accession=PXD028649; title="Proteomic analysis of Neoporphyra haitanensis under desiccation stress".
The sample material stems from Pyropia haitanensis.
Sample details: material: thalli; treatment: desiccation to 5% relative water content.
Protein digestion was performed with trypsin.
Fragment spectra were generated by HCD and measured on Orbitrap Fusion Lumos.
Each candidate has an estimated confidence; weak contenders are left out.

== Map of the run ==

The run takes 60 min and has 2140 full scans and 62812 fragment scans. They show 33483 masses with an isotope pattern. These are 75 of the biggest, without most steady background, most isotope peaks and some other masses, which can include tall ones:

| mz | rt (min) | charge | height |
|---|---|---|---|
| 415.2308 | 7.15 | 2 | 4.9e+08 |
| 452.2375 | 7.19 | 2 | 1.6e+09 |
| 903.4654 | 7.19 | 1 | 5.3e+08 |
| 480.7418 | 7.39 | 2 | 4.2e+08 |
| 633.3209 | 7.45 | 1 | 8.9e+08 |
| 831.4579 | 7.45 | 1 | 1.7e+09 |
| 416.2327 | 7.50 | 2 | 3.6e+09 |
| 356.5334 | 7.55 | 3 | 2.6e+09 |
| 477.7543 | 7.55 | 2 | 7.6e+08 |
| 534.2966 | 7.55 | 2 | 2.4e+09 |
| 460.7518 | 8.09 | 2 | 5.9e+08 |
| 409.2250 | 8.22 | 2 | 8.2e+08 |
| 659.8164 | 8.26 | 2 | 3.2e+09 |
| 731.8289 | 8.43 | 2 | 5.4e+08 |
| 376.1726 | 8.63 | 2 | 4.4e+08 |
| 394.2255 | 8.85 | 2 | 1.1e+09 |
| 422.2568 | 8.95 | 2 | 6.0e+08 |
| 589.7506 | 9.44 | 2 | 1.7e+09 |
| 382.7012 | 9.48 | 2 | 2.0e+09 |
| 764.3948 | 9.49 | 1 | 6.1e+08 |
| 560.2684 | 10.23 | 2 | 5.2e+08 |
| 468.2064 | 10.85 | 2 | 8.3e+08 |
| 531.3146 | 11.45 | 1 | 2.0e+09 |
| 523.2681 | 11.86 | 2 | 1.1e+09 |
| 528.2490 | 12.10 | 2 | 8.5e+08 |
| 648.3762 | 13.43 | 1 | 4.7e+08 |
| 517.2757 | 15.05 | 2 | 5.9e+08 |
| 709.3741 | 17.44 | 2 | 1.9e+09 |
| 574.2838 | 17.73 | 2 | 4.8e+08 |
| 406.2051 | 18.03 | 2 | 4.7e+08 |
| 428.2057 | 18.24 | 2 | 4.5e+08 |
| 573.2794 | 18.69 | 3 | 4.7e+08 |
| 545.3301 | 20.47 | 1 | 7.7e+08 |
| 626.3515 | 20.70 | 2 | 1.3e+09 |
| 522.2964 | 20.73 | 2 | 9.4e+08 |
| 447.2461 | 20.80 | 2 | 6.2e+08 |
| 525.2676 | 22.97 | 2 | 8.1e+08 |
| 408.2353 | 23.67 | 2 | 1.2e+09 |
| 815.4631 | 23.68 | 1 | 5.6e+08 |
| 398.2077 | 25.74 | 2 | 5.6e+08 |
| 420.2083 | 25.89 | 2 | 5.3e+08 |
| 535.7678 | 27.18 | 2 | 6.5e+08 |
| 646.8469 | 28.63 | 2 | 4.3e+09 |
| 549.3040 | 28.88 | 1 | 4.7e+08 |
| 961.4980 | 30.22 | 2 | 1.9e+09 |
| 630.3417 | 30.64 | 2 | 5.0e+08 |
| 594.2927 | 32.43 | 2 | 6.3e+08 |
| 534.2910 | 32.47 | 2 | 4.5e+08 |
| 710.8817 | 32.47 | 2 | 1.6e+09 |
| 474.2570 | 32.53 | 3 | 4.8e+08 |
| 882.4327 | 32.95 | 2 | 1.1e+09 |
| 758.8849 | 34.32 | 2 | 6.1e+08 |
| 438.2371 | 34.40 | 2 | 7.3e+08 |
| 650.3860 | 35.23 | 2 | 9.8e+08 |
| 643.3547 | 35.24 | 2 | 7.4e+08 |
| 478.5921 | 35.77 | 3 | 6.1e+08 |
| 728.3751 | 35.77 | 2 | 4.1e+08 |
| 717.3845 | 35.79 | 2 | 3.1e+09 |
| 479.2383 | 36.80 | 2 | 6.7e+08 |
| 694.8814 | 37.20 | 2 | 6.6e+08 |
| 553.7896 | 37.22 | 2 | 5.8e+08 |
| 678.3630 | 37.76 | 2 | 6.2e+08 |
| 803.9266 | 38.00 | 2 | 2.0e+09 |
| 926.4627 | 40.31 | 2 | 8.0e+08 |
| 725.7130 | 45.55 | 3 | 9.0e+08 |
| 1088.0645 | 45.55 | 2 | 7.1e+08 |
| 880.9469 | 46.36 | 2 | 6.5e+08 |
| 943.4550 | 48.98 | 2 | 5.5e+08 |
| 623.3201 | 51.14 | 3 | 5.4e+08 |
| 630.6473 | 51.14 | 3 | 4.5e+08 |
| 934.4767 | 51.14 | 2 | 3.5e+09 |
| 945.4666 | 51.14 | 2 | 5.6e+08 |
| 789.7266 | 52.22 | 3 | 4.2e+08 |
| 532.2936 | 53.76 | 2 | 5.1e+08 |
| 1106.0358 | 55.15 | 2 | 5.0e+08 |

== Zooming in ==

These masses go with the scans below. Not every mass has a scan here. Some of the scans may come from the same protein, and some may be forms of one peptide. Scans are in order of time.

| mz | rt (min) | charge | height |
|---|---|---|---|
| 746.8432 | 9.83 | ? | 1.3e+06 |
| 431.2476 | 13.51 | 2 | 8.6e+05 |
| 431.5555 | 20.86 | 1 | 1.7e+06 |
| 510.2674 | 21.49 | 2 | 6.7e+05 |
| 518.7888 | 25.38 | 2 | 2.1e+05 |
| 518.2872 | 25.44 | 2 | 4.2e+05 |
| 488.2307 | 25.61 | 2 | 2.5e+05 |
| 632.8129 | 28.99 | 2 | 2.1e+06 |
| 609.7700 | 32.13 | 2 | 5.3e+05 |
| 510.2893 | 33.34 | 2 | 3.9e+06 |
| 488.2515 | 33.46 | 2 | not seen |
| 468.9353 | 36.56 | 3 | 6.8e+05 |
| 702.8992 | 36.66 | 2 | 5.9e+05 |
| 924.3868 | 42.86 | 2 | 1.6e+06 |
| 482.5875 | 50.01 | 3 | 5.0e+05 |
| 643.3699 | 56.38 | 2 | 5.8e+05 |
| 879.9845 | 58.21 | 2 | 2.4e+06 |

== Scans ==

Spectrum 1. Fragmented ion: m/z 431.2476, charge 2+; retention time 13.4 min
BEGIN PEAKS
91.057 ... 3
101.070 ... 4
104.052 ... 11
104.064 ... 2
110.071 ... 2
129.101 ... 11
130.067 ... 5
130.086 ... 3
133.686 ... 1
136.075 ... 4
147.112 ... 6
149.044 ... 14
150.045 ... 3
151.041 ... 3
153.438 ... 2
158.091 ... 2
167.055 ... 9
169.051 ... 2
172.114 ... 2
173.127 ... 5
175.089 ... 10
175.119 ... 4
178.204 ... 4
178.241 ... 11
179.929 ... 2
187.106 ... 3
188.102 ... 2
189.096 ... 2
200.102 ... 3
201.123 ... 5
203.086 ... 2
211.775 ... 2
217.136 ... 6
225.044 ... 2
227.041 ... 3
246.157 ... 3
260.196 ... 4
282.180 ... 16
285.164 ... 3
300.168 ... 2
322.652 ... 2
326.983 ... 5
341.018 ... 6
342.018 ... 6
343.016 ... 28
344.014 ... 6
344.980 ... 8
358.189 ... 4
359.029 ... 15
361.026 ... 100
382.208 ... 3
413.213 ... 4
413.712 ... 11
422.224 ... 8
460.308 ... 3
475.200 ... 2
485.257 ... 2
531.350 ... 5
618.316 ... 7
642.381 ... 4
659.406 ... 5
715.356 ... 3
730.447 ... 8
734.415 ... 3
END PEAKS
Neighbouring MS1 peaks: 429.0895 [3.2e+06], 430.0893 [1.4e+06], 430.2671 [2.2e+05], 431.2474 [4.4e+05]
Best candidate: MAQATVLK
How sure: probable, 90%
Source protein: Uncharacterized protein (I4F81_008654, A0ACC3C746, Pyropia yezoensis)
Peak assignments:
- 104.052: imm. M
- 129.101: y1-H2O
- 175.089: a2
- 730.447: y7
- 147.112: y1
- 659.406: y6
- 531.350: y5
- 260.196: y2
- 642.381: y6-NH3
- 101.070: imm. Q
- 460.308: y4
- 130.086: y1-NH3
- 203.086: b2

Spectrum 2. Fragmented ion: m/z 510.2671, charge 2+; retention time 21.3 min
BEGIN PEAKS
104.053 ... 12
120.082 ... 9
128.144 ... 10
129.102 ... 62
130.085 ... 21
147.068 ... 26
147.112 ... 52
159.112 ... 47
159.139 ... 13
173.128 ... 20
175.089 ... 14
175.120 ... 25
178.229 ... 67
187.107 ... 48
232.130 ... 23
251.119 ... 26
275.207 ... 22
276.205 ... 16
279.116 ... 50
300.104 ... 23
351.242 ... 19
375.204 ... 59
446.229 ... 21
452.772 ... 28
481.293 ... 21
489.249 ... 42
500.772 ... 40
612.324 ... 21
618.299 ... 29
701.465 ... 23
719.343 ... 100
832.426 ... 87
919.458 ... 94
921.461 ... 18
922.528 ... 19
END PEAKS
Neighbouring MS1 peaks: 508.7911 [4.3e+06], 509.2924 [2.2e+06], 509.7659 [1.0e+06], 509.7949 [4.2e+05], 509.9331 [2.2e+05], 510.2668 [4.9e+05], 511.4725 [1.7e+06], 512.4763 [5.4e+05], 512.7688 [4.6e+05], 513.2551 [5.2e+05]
Best candidate: VSLTENPMK as its M+1 isotope
How sure: secure, 99%
Source protein: Uncharacterized protein (I4F81_003662, A0ACC3BU27, Pyropia yezoensis)
Peak assignments:
- 719.343: y6
- 919.458: y8
- 832.426: y7
- 129.102: y1-H2O
- 375.204: y3
- 147.112: y1
- 187.107: b2
- 159.112: a2
- 489.249: y4
- 618.299: y5
- 130.085: y1-NH3
- 104.053: imm. M

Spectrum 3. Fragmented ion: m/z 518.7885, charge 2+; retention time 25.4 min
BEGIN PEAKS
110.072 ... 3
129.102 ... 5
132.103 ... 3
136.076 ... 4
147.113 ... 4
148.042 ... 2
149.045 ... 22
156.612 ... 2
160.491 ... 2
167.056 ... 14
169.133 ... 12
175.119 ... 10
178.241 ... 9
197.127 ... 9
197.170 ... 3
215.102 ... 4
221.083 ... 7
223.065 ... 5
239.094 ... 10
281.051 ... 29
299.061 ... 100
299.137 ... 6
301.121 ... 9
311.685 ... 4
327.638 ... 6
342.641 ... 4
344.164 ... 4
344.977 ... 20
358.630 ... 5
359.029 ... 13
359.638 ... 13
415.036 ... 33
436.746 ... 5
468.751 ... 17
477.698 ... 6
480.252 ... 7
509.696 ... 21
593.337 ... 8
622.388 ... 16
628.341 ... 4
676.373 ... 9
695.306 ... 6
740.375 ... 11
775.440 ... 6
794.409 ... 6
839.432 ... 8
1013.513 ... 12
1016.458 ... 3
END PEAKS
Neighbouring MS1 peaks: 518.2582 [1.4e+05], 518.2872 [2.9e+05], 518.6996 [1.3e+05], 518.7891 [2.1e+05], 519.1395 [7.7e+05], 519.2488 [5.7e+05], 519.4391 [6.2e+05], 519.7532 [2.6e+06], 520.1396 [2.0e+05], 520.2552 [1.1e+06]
Best candidate: VPVM[+15.9949]IAAYR as its M+1 isotope
How sure: secure, 99%
Source protein: Uncharacterized protein (I4F81_003662, A0ACC3BU27, Pyropia yezoensis)
Peak assignments:
- 468.751: y8(2+)
- 169.133: a2
- 740.375: y6
- 175.119: y1
- 676.373: y6-CH4SO
- 197.127: b2
- 839.432: y7
- 593.337: y5
- 480.252: y4
- 775.440: y7-CH4SO
- 136.076: imm. Y

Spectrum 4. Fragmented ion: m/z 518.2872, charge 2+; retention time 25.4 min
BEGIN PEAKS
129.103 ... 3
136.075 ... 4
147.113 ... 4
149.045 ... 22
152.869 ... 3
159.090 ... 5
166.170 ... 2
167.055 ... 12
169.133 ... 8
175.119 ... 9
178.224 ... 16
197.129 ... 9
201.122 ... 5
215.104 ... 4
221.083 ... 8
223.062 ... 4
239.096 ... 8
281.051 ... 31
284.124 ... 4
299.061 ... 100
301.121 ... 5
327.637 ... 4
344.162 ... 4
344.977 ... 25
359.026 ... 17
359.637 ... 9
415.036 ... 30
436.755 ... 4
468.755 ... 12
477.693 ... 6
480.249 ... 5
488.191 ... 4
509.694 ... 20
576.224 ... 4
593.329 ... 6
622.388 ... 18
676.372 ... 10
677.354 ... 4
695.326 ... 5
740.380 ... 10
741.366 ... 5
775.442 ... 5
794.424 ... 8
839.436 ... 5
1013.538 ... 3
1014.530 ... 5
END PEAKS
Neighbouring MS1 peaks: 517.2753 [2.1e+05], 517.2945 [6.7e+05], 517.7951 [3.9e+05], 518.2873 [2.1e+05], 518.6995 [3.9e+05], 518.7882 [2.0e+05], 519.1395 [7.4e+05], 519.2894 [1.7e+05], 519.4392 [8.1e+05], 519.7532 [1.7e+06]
Best candidate: VPVM[+15.9949]IAAYR
How sure: probable, 90%
Source protein: Uncharacterized protein (I4F81_003662, A0ACC3BU27, Pyropia yezoensis)
Peak assignments:
- 468.755: y8(2+)
- 740.380: y6
- 197.129: b2
- 175.119: y1
- 169.133: a2
- 593.329: y5
- 480.249: y4
- 839.436: y7
- 775.442: y7-CH4SO
- 136.075: imm. Y
- 436.755: y8-CH4SO(2+)

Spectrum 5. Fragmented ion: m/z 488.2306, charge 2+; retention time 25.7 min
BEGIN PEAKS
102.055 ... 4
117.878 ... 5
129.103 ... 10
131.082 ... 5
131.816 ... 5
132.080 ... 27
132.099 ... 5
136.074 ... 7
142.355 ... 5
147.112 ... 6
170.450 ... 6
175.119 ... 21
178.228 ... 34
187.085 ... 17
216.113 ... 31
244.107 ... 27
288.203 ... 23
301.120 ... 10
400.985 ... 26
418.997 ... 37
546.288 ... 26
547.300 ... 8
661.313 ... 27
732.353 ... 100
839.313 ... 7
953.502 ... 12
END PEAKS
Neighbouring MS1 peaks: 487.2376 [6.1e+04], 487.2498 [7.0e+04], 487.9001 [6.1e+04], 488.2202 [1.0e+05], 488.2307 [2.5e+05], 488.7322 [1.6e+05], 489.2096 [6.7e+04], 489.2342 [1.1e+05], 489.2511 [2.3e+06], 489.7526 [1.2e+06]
Best candidate: GWADEELR
How sure: secure, 99%
Source protein: Uncharacterized protein (I4F81_004209, A0ACC3BVT0, Pyropia yezoensis)
Peak assignments:
- 732.353: y6
- 216.113: a2
- 661.313: y5
- 244.107: b2
- 546.288: y4
- 288.203: y2
- 175.119: y1
- 102.055: imm. E

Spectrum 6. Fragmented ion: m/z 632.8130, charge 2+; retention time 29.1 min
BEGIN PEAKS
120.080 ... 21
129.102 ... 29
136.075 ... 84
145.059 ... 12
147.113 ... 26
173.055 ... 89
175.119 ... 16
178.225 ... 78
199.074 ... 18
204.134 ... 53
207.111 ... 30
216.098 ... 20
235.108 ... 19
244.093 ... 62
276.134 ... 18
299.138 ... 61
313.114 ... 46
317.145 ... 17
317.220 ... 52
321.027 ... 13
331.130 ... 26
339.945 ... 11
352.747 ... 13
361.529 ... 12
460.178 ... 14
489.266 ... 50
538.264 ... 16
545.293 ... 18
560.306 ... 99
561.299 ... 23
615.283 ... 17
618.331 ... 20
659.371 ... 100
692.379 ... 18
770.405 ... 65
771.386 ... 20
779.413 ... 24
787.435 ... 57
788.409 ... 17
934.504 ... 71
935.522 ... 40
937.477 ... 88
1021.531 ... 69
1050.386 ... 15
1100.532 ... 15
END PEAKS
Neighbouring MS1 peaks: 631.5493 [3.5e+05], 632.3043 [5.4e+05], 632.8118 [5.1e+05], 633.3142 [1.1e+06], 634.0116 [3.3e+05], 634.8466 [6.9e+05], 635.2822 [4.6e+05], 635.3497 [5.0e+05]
Best candidate: DGASFQVAGDIGK
How sure: secure, 99%
Source protein: Uncharacterized protein (I4F81_008654, A0ACC3C746, Pyropia yezoensis)
Peak assignments:
- 659.371: y7
- 560.306: y6
- 173.055: b2
- 934.504: y9
- 1021.531: y10
- 770.405: y8-NH3
- 244.093: b3
- 787.435: y8
- 204.134: y2
- 317.220: y3
- 489.266: y5
- 313.114: b4-H2O
- 207.111: internal-SF-CO
- 129.102: y1-H2O
- 331.130: b4
- 147.113: y1
- 120.080: imm. F
- 216.098: a3
- 235.108: internal-SF
- 276.134: internal-FQ
- 460.178: b5-H2O
- 145.059: a2

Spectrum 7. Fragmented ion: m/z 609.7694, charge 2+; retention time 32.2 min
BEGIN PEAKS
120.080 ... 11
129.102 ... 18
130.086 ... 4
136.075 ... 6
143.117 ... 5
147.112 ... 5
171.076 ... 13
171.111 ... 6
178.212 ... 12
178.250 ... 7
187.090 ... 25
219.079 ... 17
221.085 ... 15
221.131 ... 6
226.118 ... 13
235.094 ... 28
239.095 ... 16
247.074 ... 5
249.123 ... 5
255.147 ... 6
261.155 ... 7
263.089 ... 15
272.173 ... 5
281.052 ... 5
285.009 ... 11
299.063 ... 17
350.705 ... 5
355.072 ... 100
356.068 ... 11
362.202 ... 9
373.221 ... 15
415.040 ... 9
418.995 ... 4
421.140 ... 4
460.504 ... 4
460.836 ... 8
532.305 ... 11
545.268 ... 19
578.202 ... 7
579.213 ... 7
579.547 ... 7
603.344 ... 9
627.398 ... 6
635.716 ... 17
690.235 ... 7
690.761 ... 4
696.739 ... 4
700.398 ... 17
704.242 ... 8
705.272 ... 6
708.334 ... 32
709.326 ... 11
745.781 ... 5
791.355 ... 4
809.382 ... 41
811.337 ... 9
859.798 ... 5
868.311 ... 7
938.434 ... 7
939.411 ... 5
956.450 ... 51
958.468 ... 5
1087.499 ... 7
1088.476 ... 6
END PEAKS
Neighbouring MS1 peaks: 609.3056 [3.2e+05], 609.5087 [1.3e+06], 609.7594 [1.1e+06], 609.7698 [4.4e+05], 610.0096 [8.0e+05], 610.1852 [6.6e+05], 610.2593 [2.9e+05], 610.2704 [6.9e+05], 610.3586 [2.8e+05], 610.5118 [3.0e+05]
Best candidate: MMFTYGDTPR
How sure: secure, 99%
Source protein: Uncharacterized protein (I4F81_003662, A0ACC3BU27, Pyropia yezoensis)
Peak assignments:
- 956.450: y8
- 809.382: y7
- 708.334: y6
- 235.094: a2
- 545.268: y5
- 263.089: b2
- 373.221: y3
- 120.080: imm. F
- 1087.499: y9
- 938.434: y8-H2O
- 136.075: imm. Y
- 255.147: y2-NH3
- 272.173: y2

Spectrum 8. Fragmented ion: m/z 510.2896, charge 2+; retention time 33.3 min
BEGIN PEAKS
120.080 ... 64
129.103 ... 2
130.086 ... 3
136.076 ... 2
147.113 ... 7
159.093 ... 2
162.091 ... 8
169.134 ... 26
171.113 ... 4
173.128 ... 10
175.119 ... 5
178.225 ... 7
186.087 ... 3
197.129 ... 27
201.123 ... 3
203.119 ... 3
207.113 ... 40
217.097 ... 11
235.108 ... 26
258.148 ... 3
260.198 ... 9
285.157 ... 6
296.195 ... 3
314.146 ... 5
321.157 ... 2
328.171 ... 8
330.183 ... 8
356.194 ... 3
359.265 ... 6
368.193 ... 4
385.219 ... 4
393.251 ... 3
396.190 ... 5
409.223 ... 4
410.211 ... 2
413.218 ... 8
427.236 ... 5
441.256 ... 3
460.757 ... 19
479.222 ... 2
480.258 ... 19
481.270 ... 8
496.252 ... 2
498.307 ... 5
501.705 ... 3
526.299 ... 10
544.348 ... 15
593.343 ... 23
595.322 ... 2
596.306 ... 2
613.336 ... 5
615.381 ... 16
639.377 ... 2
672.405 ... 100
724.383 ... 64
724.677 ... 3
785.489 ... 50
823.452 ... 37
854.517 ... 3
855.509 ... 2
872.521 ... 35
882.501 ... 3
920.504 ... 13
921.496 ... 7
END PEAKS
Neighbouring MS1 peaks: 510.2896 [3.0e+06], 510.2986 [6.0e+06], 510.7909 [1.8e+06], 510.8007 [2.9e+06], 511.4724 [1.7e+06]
Relative to scan 4, this peptide measures about 16.00 Da lighter. Shared peaks include that scan's b2, y1, y4 and y5. Shifted by that mass, divided by the ion's charge: that scan's y6 to 724.383, y7 to 823.452, y8(2+) to 460.757.
Best candidate: VPVMIAAYR
How sure: secure, 99%
Source protein: Uncharacterized protein (I4F81_003662, A0ACC3BU27, Pyropia yezoensis)
Peak assignments:
- 724.383: y6
- 823.452: y7
- 197.129: b2
- 169.134: a2
- 593.343: y5
- 460.757: y8(2+)
- 480.258: y4
- 920.504: y8
- 328.171: internal-PVM
- 175.119: y1
- 427.236: b4
- 409.223: y3
- 441.256: internal-PVMI
- 296.195: b3
- 136.076: imm. Y
- 321.157: y2-NH3

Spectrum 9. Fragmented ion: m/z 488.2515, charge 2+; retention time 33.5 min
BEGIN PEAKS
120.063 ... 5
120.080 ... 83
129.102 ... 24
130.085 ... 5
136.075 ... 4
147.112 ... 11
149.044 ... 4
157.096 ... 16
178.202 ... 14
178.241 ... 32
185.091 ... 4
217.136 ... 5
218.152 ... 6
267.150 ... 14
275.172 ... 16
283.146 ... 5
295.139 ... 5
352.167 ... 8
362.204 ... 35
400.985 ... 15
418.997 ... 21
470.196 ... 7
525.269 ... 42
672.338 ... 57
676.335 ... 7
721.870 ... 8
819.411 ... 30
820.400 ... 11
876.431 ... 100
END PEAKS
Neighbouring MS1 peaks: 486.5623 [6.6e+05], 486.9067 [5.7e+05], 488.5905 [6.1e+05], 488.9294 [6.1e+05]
Best candidate: VGFFYSGAK
How sure: secure, 99%
Source protein: Uncharacterized protein (I4F81_000445, A0ACC3BJA7, Pyropia yezoensis)
Peak assignments:
- 876.431: y8
- 120.080: imm. F
- 672.338: y6
- 525.269: y5
- 362.204: y4
- 819.411: y7
- 129.102: a2
- 157.096: b2
- 275.172: y3
- 147.112: y1
- 352.167: internal-GFF
- 218.152: y2
- 130.085: y1-NH3
- 136.075: imm. Y

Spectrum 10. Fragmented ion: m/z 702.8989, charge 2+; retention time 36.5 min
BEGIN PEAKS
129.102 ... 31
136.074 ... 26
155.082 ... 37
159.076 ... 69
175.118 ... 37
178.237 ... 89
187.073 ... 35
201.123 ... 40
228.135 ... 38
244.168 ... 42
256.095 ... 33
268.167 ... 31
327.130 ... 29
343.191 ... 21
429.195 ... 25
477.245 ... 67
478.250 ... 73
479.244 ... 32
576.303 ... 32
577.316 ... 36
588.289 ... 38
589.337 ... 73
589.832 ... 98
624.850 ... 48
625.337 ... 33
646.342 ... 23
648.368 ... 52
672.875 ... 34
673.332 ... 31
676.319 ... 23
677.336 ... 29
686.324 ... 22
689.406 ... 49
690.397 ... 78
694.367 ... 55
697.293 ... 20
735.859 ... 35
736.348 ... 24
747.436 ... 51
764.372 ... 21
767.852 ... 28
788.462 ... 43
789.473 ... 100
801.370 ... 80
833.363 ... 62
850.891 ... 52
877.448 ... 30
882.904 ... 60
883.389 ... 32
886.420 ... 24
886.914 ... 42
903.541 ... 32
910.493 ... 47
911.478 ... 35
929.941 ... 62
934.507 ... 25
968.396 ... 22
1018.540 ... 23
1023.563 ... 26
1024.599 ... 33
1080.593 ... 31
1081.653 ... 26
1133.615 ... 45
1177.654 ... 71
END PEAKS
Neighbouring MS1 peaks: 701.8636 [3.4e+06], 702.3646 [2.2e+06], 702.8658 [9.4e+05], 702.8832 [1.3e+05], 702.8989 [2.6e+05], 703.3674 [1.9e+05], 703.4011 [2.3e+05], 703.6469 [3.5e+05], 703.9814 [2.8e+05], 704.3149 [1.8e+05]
Best candidate: INPGLYVFEKPK
How sure: secure, 99%
Source protein: Uncharacterized protein (I4F81_003662, A0ACC3BU27, Pyropia yezoensis)
Peak assignments:
- 589.337: y10(2+)
- 1177.654: y10
- 694.367: p-NH3(2+)
- 648.368: y5
- 747.436: y6
- 910.493: y7
- 244.168: y2
- 228.135: b2
- 129.102: y1-H2O
- 1080.593: y9
- 136.074: imm. Y
- 1023.563: y8
- 646.342: y11(2+)

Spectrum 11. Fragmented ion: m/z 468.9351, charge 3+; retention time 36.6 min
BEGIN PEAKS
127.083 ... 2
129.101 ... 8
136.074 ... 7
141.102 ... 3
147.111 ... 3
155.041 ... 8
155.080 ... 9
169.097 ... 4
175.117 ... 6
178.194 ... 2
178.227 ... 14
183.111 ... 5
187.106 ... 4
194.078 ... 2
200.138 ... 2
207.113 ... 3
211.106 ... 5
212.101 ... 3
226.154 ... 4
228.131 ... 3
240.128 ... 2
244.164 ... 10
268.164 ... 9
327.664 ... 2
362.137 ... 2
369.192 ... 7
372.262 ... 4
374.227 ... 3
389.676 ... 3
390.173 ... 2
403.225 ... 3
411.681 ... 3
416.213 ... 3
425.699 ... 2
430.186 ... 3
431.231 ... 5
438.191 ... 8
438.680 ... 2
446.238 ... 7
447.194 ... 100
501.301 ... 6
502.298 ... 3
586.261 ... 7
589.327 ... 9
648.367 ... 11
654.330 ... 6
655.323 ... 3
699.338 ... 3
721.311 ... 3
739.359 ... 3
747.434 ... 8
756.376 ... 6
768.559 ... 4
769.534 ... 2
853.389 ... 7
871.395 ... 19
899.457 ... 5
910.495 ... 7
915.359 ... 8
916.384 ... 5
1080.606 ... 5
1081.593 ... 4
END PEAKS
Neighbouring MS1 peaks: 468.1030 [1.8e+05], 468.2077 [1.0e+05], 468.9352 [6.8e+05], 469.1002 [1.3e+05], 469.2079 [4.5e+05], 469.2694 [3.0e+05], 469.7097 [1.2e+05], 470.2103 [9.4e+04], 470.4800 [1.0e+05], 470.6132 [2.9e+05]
Same neutral mass as scan 10, at another charge and at about the same time. Recurring here: scan 10's b2, y2, y5, y6, y7, y9 and y10(2+).
Best candidate: INPGLYVFEKPK
How sure: secure, 99%
Source protein: Uncharacterized protein (I4F81_003662, A0ACC3BU27, Pyropia yezoensis)
Peak assignments:
- 648.367: y5
- 244.164: y2
- 589.327: y10(2+)
- 268.164: internal-PGL
- 129.101: y1-H2O
- 747.434: y6
- 136.074: imm. Y
- 910.495: y7
- 501.301: y4
- 1080.606: y9
- 211.106: b2-NH3
- 226.154: y2-H2O
- 372.262: y3
- 228.131: b2
- 374.227: y6(2+)
- 147.111: y1
- 200.138: a2

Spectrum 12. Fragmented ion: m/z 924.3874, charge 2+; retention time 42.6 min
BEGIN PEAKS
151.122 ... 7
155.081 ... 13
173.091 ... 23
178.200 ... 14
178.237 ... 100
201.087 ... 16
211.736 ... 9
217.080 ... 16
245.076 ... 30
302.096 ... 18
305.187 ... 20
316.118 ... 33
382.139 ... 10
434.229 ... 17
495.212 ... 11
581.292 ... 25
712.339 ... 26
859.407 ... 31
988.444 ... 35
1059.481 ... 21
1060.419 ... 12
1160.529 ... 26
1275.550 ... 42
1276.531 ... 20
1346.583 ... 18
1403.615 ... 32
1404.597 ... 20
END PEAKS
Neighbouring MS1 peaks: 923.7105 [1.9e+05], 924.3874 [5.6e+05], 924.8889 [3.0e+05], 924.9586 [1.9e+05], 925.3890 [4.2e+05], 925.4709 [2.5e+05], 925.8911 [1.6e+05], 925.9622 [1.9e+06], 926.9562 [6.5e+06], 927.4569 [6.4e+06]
Best candidate: AEDEGADTAEFMFESAK
How sure: secure, 99%
Source protein: Uncharacterized protein (I4F81_008654, A0ACC3C746, Pyropia yezoensis)
Peak assignments:
- 1275.550: y11
- 988.444: y8
- 316.118: b3
- 1403.615: y13
- 859.407: y7
- 245.076: internal-ED
- 712.339: y6
- 1160.529: y10
- 581.292: y5
- 173.091: a2
- 1059.481: y9
- 305.187: y3
- 302.096: internal-DEG
- 1346.583: y12
- 434.229: y4
- 201.087: b2
- 217.080: internal-DT

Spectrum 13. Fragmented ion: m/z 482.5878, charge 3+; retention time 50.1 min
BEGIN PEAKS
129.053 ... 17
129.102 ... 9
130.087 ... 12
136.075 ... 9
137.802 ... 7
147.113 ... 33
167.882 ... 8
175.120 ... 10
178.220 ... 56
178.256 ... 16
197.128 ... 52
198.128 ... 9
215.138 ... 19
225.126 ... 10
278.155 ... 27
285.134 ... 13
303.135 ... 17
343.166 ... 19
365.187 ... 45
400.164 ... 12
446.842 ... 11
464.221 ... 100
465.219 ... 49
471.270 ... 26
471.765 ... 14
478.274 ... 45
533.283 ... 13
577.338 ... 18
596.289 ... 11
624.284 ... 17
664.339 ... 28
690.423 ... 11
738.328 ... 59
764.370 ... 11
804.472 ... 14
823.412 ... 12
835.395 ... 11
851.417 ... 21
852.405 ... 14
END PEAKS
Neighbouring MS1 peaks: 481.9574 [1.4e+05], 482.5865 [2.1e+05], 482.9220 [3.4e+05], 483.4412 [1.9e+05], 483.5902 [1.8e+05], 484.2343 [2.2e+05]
Best candidate: ELDFHNLVISMK
How sure: secure, 99%
Source protein: Uncharacterized protein (I4F81_003662, A0ACC3BU27, Pyropia yezoensis)
Peak assignments:
- 738.328: b6-H2O
- 478.274: y4
- 365.187: y3
- 147.113: y1
- 278.155: y2
- 471.270: y8(2+)
- 851.417: b7-H2O
- 215.138: a2
- 577.338: y5
- 624.284: b5-H2O
- 852.405: b7-NH3
- 804.472: y7
- 285.134: internal-FH
- 130.087: y1-NH3
- 400.164: internal-DFH
- 690.423: y6
- 225.126: b2-H2O
- 129.102: y1-H2O

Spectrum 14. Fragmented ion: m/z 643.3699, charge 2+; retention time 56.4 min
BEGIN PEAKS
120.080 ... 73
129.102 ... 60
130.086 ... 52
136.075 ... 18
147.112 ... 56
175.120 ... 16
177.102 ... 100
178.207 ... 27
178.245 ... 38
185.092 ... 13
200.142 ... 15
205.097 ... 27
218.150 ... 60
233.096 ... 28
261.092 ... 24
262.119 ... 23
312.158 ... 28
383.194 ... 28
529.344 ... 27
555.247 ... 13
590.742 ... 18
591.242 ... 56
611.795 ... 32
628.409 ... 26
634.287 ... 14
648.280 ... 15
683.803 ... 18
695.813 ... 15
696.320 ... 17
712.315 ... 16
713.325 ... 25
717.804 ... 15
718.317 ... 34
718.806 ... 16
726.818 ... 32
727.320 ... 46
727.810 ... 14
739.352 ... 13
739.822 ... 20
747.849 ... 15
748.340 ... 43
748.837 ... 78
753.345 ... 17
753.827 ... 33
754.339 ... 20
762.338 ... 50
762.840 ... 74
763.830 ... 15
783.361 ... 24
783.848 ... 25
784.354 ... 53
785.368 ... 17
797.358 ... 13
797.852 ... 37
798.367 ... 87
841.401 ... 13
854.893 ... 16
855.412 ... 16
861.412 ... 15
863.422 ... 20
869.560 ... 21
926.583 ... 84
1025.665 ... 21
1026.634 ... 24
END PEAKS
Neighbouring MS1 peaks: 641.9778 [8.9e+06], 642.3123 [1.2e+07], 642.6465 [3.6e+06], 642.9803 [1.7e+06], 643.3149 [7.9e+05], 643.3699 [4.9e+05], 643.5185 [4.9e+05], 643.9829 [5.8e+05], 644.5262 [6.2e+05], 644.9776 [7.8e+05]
Best candidate: EMVGAGLVAILGR
How sure: probable, 90%
Source protein: Uncharacterized protein (I4F81_004209, A0ACC3BVT0, Pyropia yezoensis)
Peak assignments:
- 926.583: y10
- 233.096: a2
- 529.344: y5
- 261.092: b2
- 869.560: y9
- 175.120: y1

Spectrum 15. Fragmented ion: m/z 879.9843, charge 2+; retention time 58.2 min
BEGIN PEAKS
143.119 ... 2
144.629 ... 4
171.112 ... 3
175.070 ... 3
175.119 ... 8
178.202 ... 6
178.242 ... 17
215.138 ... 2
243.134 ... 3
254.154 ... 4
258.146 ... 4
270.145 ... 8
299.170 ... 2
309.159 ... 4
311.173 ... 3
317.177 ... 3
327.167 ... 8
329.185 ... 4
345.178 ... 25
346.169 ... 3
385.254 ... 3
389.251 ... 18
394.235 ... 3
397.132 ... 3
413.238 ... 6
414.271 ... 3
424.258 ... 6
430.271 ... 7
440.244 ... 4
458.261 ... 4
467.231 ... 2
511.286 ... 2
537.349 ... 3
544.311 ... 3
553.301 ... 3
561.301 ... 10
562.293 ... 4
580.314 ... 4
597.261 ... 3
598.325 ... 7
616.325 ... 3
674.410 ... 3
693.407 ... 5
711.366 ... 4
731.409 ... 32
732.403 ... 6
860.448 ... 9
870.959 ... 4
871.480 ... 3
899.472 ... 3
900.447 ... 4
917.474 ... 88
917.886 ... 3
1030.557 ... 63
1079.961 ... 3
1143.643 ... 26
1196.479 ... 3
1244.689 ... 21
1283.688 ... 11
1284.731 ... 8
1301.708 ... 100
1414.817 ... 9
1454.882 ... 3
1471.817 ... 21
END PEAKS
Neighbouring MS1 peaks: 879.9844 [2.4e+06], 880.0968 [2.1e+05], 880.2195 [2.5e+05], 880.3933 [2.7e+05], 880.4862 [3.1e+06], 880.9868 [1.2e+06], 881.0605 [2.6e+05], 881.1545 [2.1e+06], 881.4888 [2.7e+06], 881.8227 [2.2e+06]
Best candidate: SSIGIGTLLGEGIGDTLR
How sure: secure, 99%
Source protein: Uncharacterized protein (I4F81_003662, A0ACC3BU27, Pyropia yezoensis)
Peak assignments:
- 1301.708: y13
- 917.474: y9
- 1030.557: y10
- 731.409: y7
- 1143.643: y11
- 345.178: b4
- 1244.689: y12
- 1471.817: y15
- 389.251: y3
- 1283.688: y13-H2O
- 561.301: y5
- 1414.817: y14
- 860.448: y8
- 175.119: y1
- 327.167: b4-H2O
- 270.145: b3-H2O
- 598.325: b7-H2O
- 413.238: internal-LLGE
- 329.185: internal-GIGT
- 440.244: b5-H2O
- 900.447: y9-NH3
- 458.261: b5
- 258.146: internal-SIG
- 899.472: y9-H2O
- 171.112: internal-IG
- 616.325: b7
- 175.070: b2
- 871.480: p-NH3(2+)
- 215.138: internal-TL
- 143.119: internal-IG-CO

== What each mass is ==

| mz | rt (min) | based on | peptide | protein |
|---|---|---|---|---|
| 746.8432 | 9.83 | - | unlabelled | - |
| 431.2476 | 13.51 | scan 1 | MAQATVLK | Uncharacterized protein (A0ACC3C746) |
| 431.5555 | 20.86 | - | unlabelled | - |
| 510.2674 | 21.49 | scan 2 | VSLTENPMK as its M+1 isotope | Uncharacterized protein (A0ACC3BU27) |
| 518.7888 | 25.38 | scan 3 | VPVM[+15.9949]IAAYR as its M+1 isotope | Uncharacterized protein (A0ACC3BU27) |
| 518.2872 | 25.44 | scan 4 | VPVM[+15.9949]IAAYR | Uncharacterized protein (A0ACC3BU27) |
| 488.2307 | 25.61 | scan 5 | GWADEELR | Uncharacterized protein (A0ACC3BVT0) |
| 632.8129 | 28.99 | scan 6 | DGASFQVAGDIGK | Uncharacterized protein (A0ACC3C746) |
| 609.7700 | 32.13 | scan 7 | MMFTYGDTPR | Uncharacterized protein (A0ACC3BU27) |
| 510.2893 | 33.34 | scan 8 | VPVMIAAYR | Uncharacterized protein (A0ACC3BU27) |
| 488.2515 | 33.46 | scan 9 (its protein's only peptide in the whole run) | VGFFYSGAK | Uncharacterized protein (A0ACC3BJA7) (rests on one peptide) |
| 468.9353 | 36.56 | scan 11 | INPGLYVFEKPK | Uncharacterized protein (A0ACC3BU27) |
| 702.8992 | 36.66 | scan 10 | INPGLYVFEKPK | Uncharacterized protein (A0ACC3BU27) |
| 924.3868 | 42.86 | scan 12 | AEDEGADTAEFMFESAK | Uncharacterized protein (A0ACC3C746) |
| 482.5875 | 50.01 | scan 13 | ELDFHNLVISMK | Uncharacterized protein (A0ACC3BU27) |
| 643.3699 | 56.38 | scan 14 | EMVGAGLVAILGR | Uncharacterized protein (A0ACC3BVT0) |
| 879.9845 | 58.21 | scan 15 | SSIGIGTLLGEGIGDTLR | Uncharacterized protein (A0ACC3BU27) |

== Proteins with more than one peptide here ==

- Scans 1, 6 and 12: 3 peptides of Uncharacterized protein (I4F81_008654, A0ACC3C746, Pyropia yezoensis). These scans cover residues 6-13, 92-108 and 167-179 of its 264 residues.
- Scans 2, 3, 4, 7, 8, 10, 11, 13 and 15: 6 peptides of Uncharacterized protein (I4F81_003662, A0ACC3BU27, Pyropia yezoensis). These scans cover residues 192-203, 252-261, 276-287, 291-299 and 331-357 of its 484 residues.
- Scans 5 and 14: 2 peptides of Uncharacterized protein (I4F81_004209, A0ACC3BVT0, Pyropia yezoensis). These scans cover residues 371-383 and 388-395 of its 536 residues.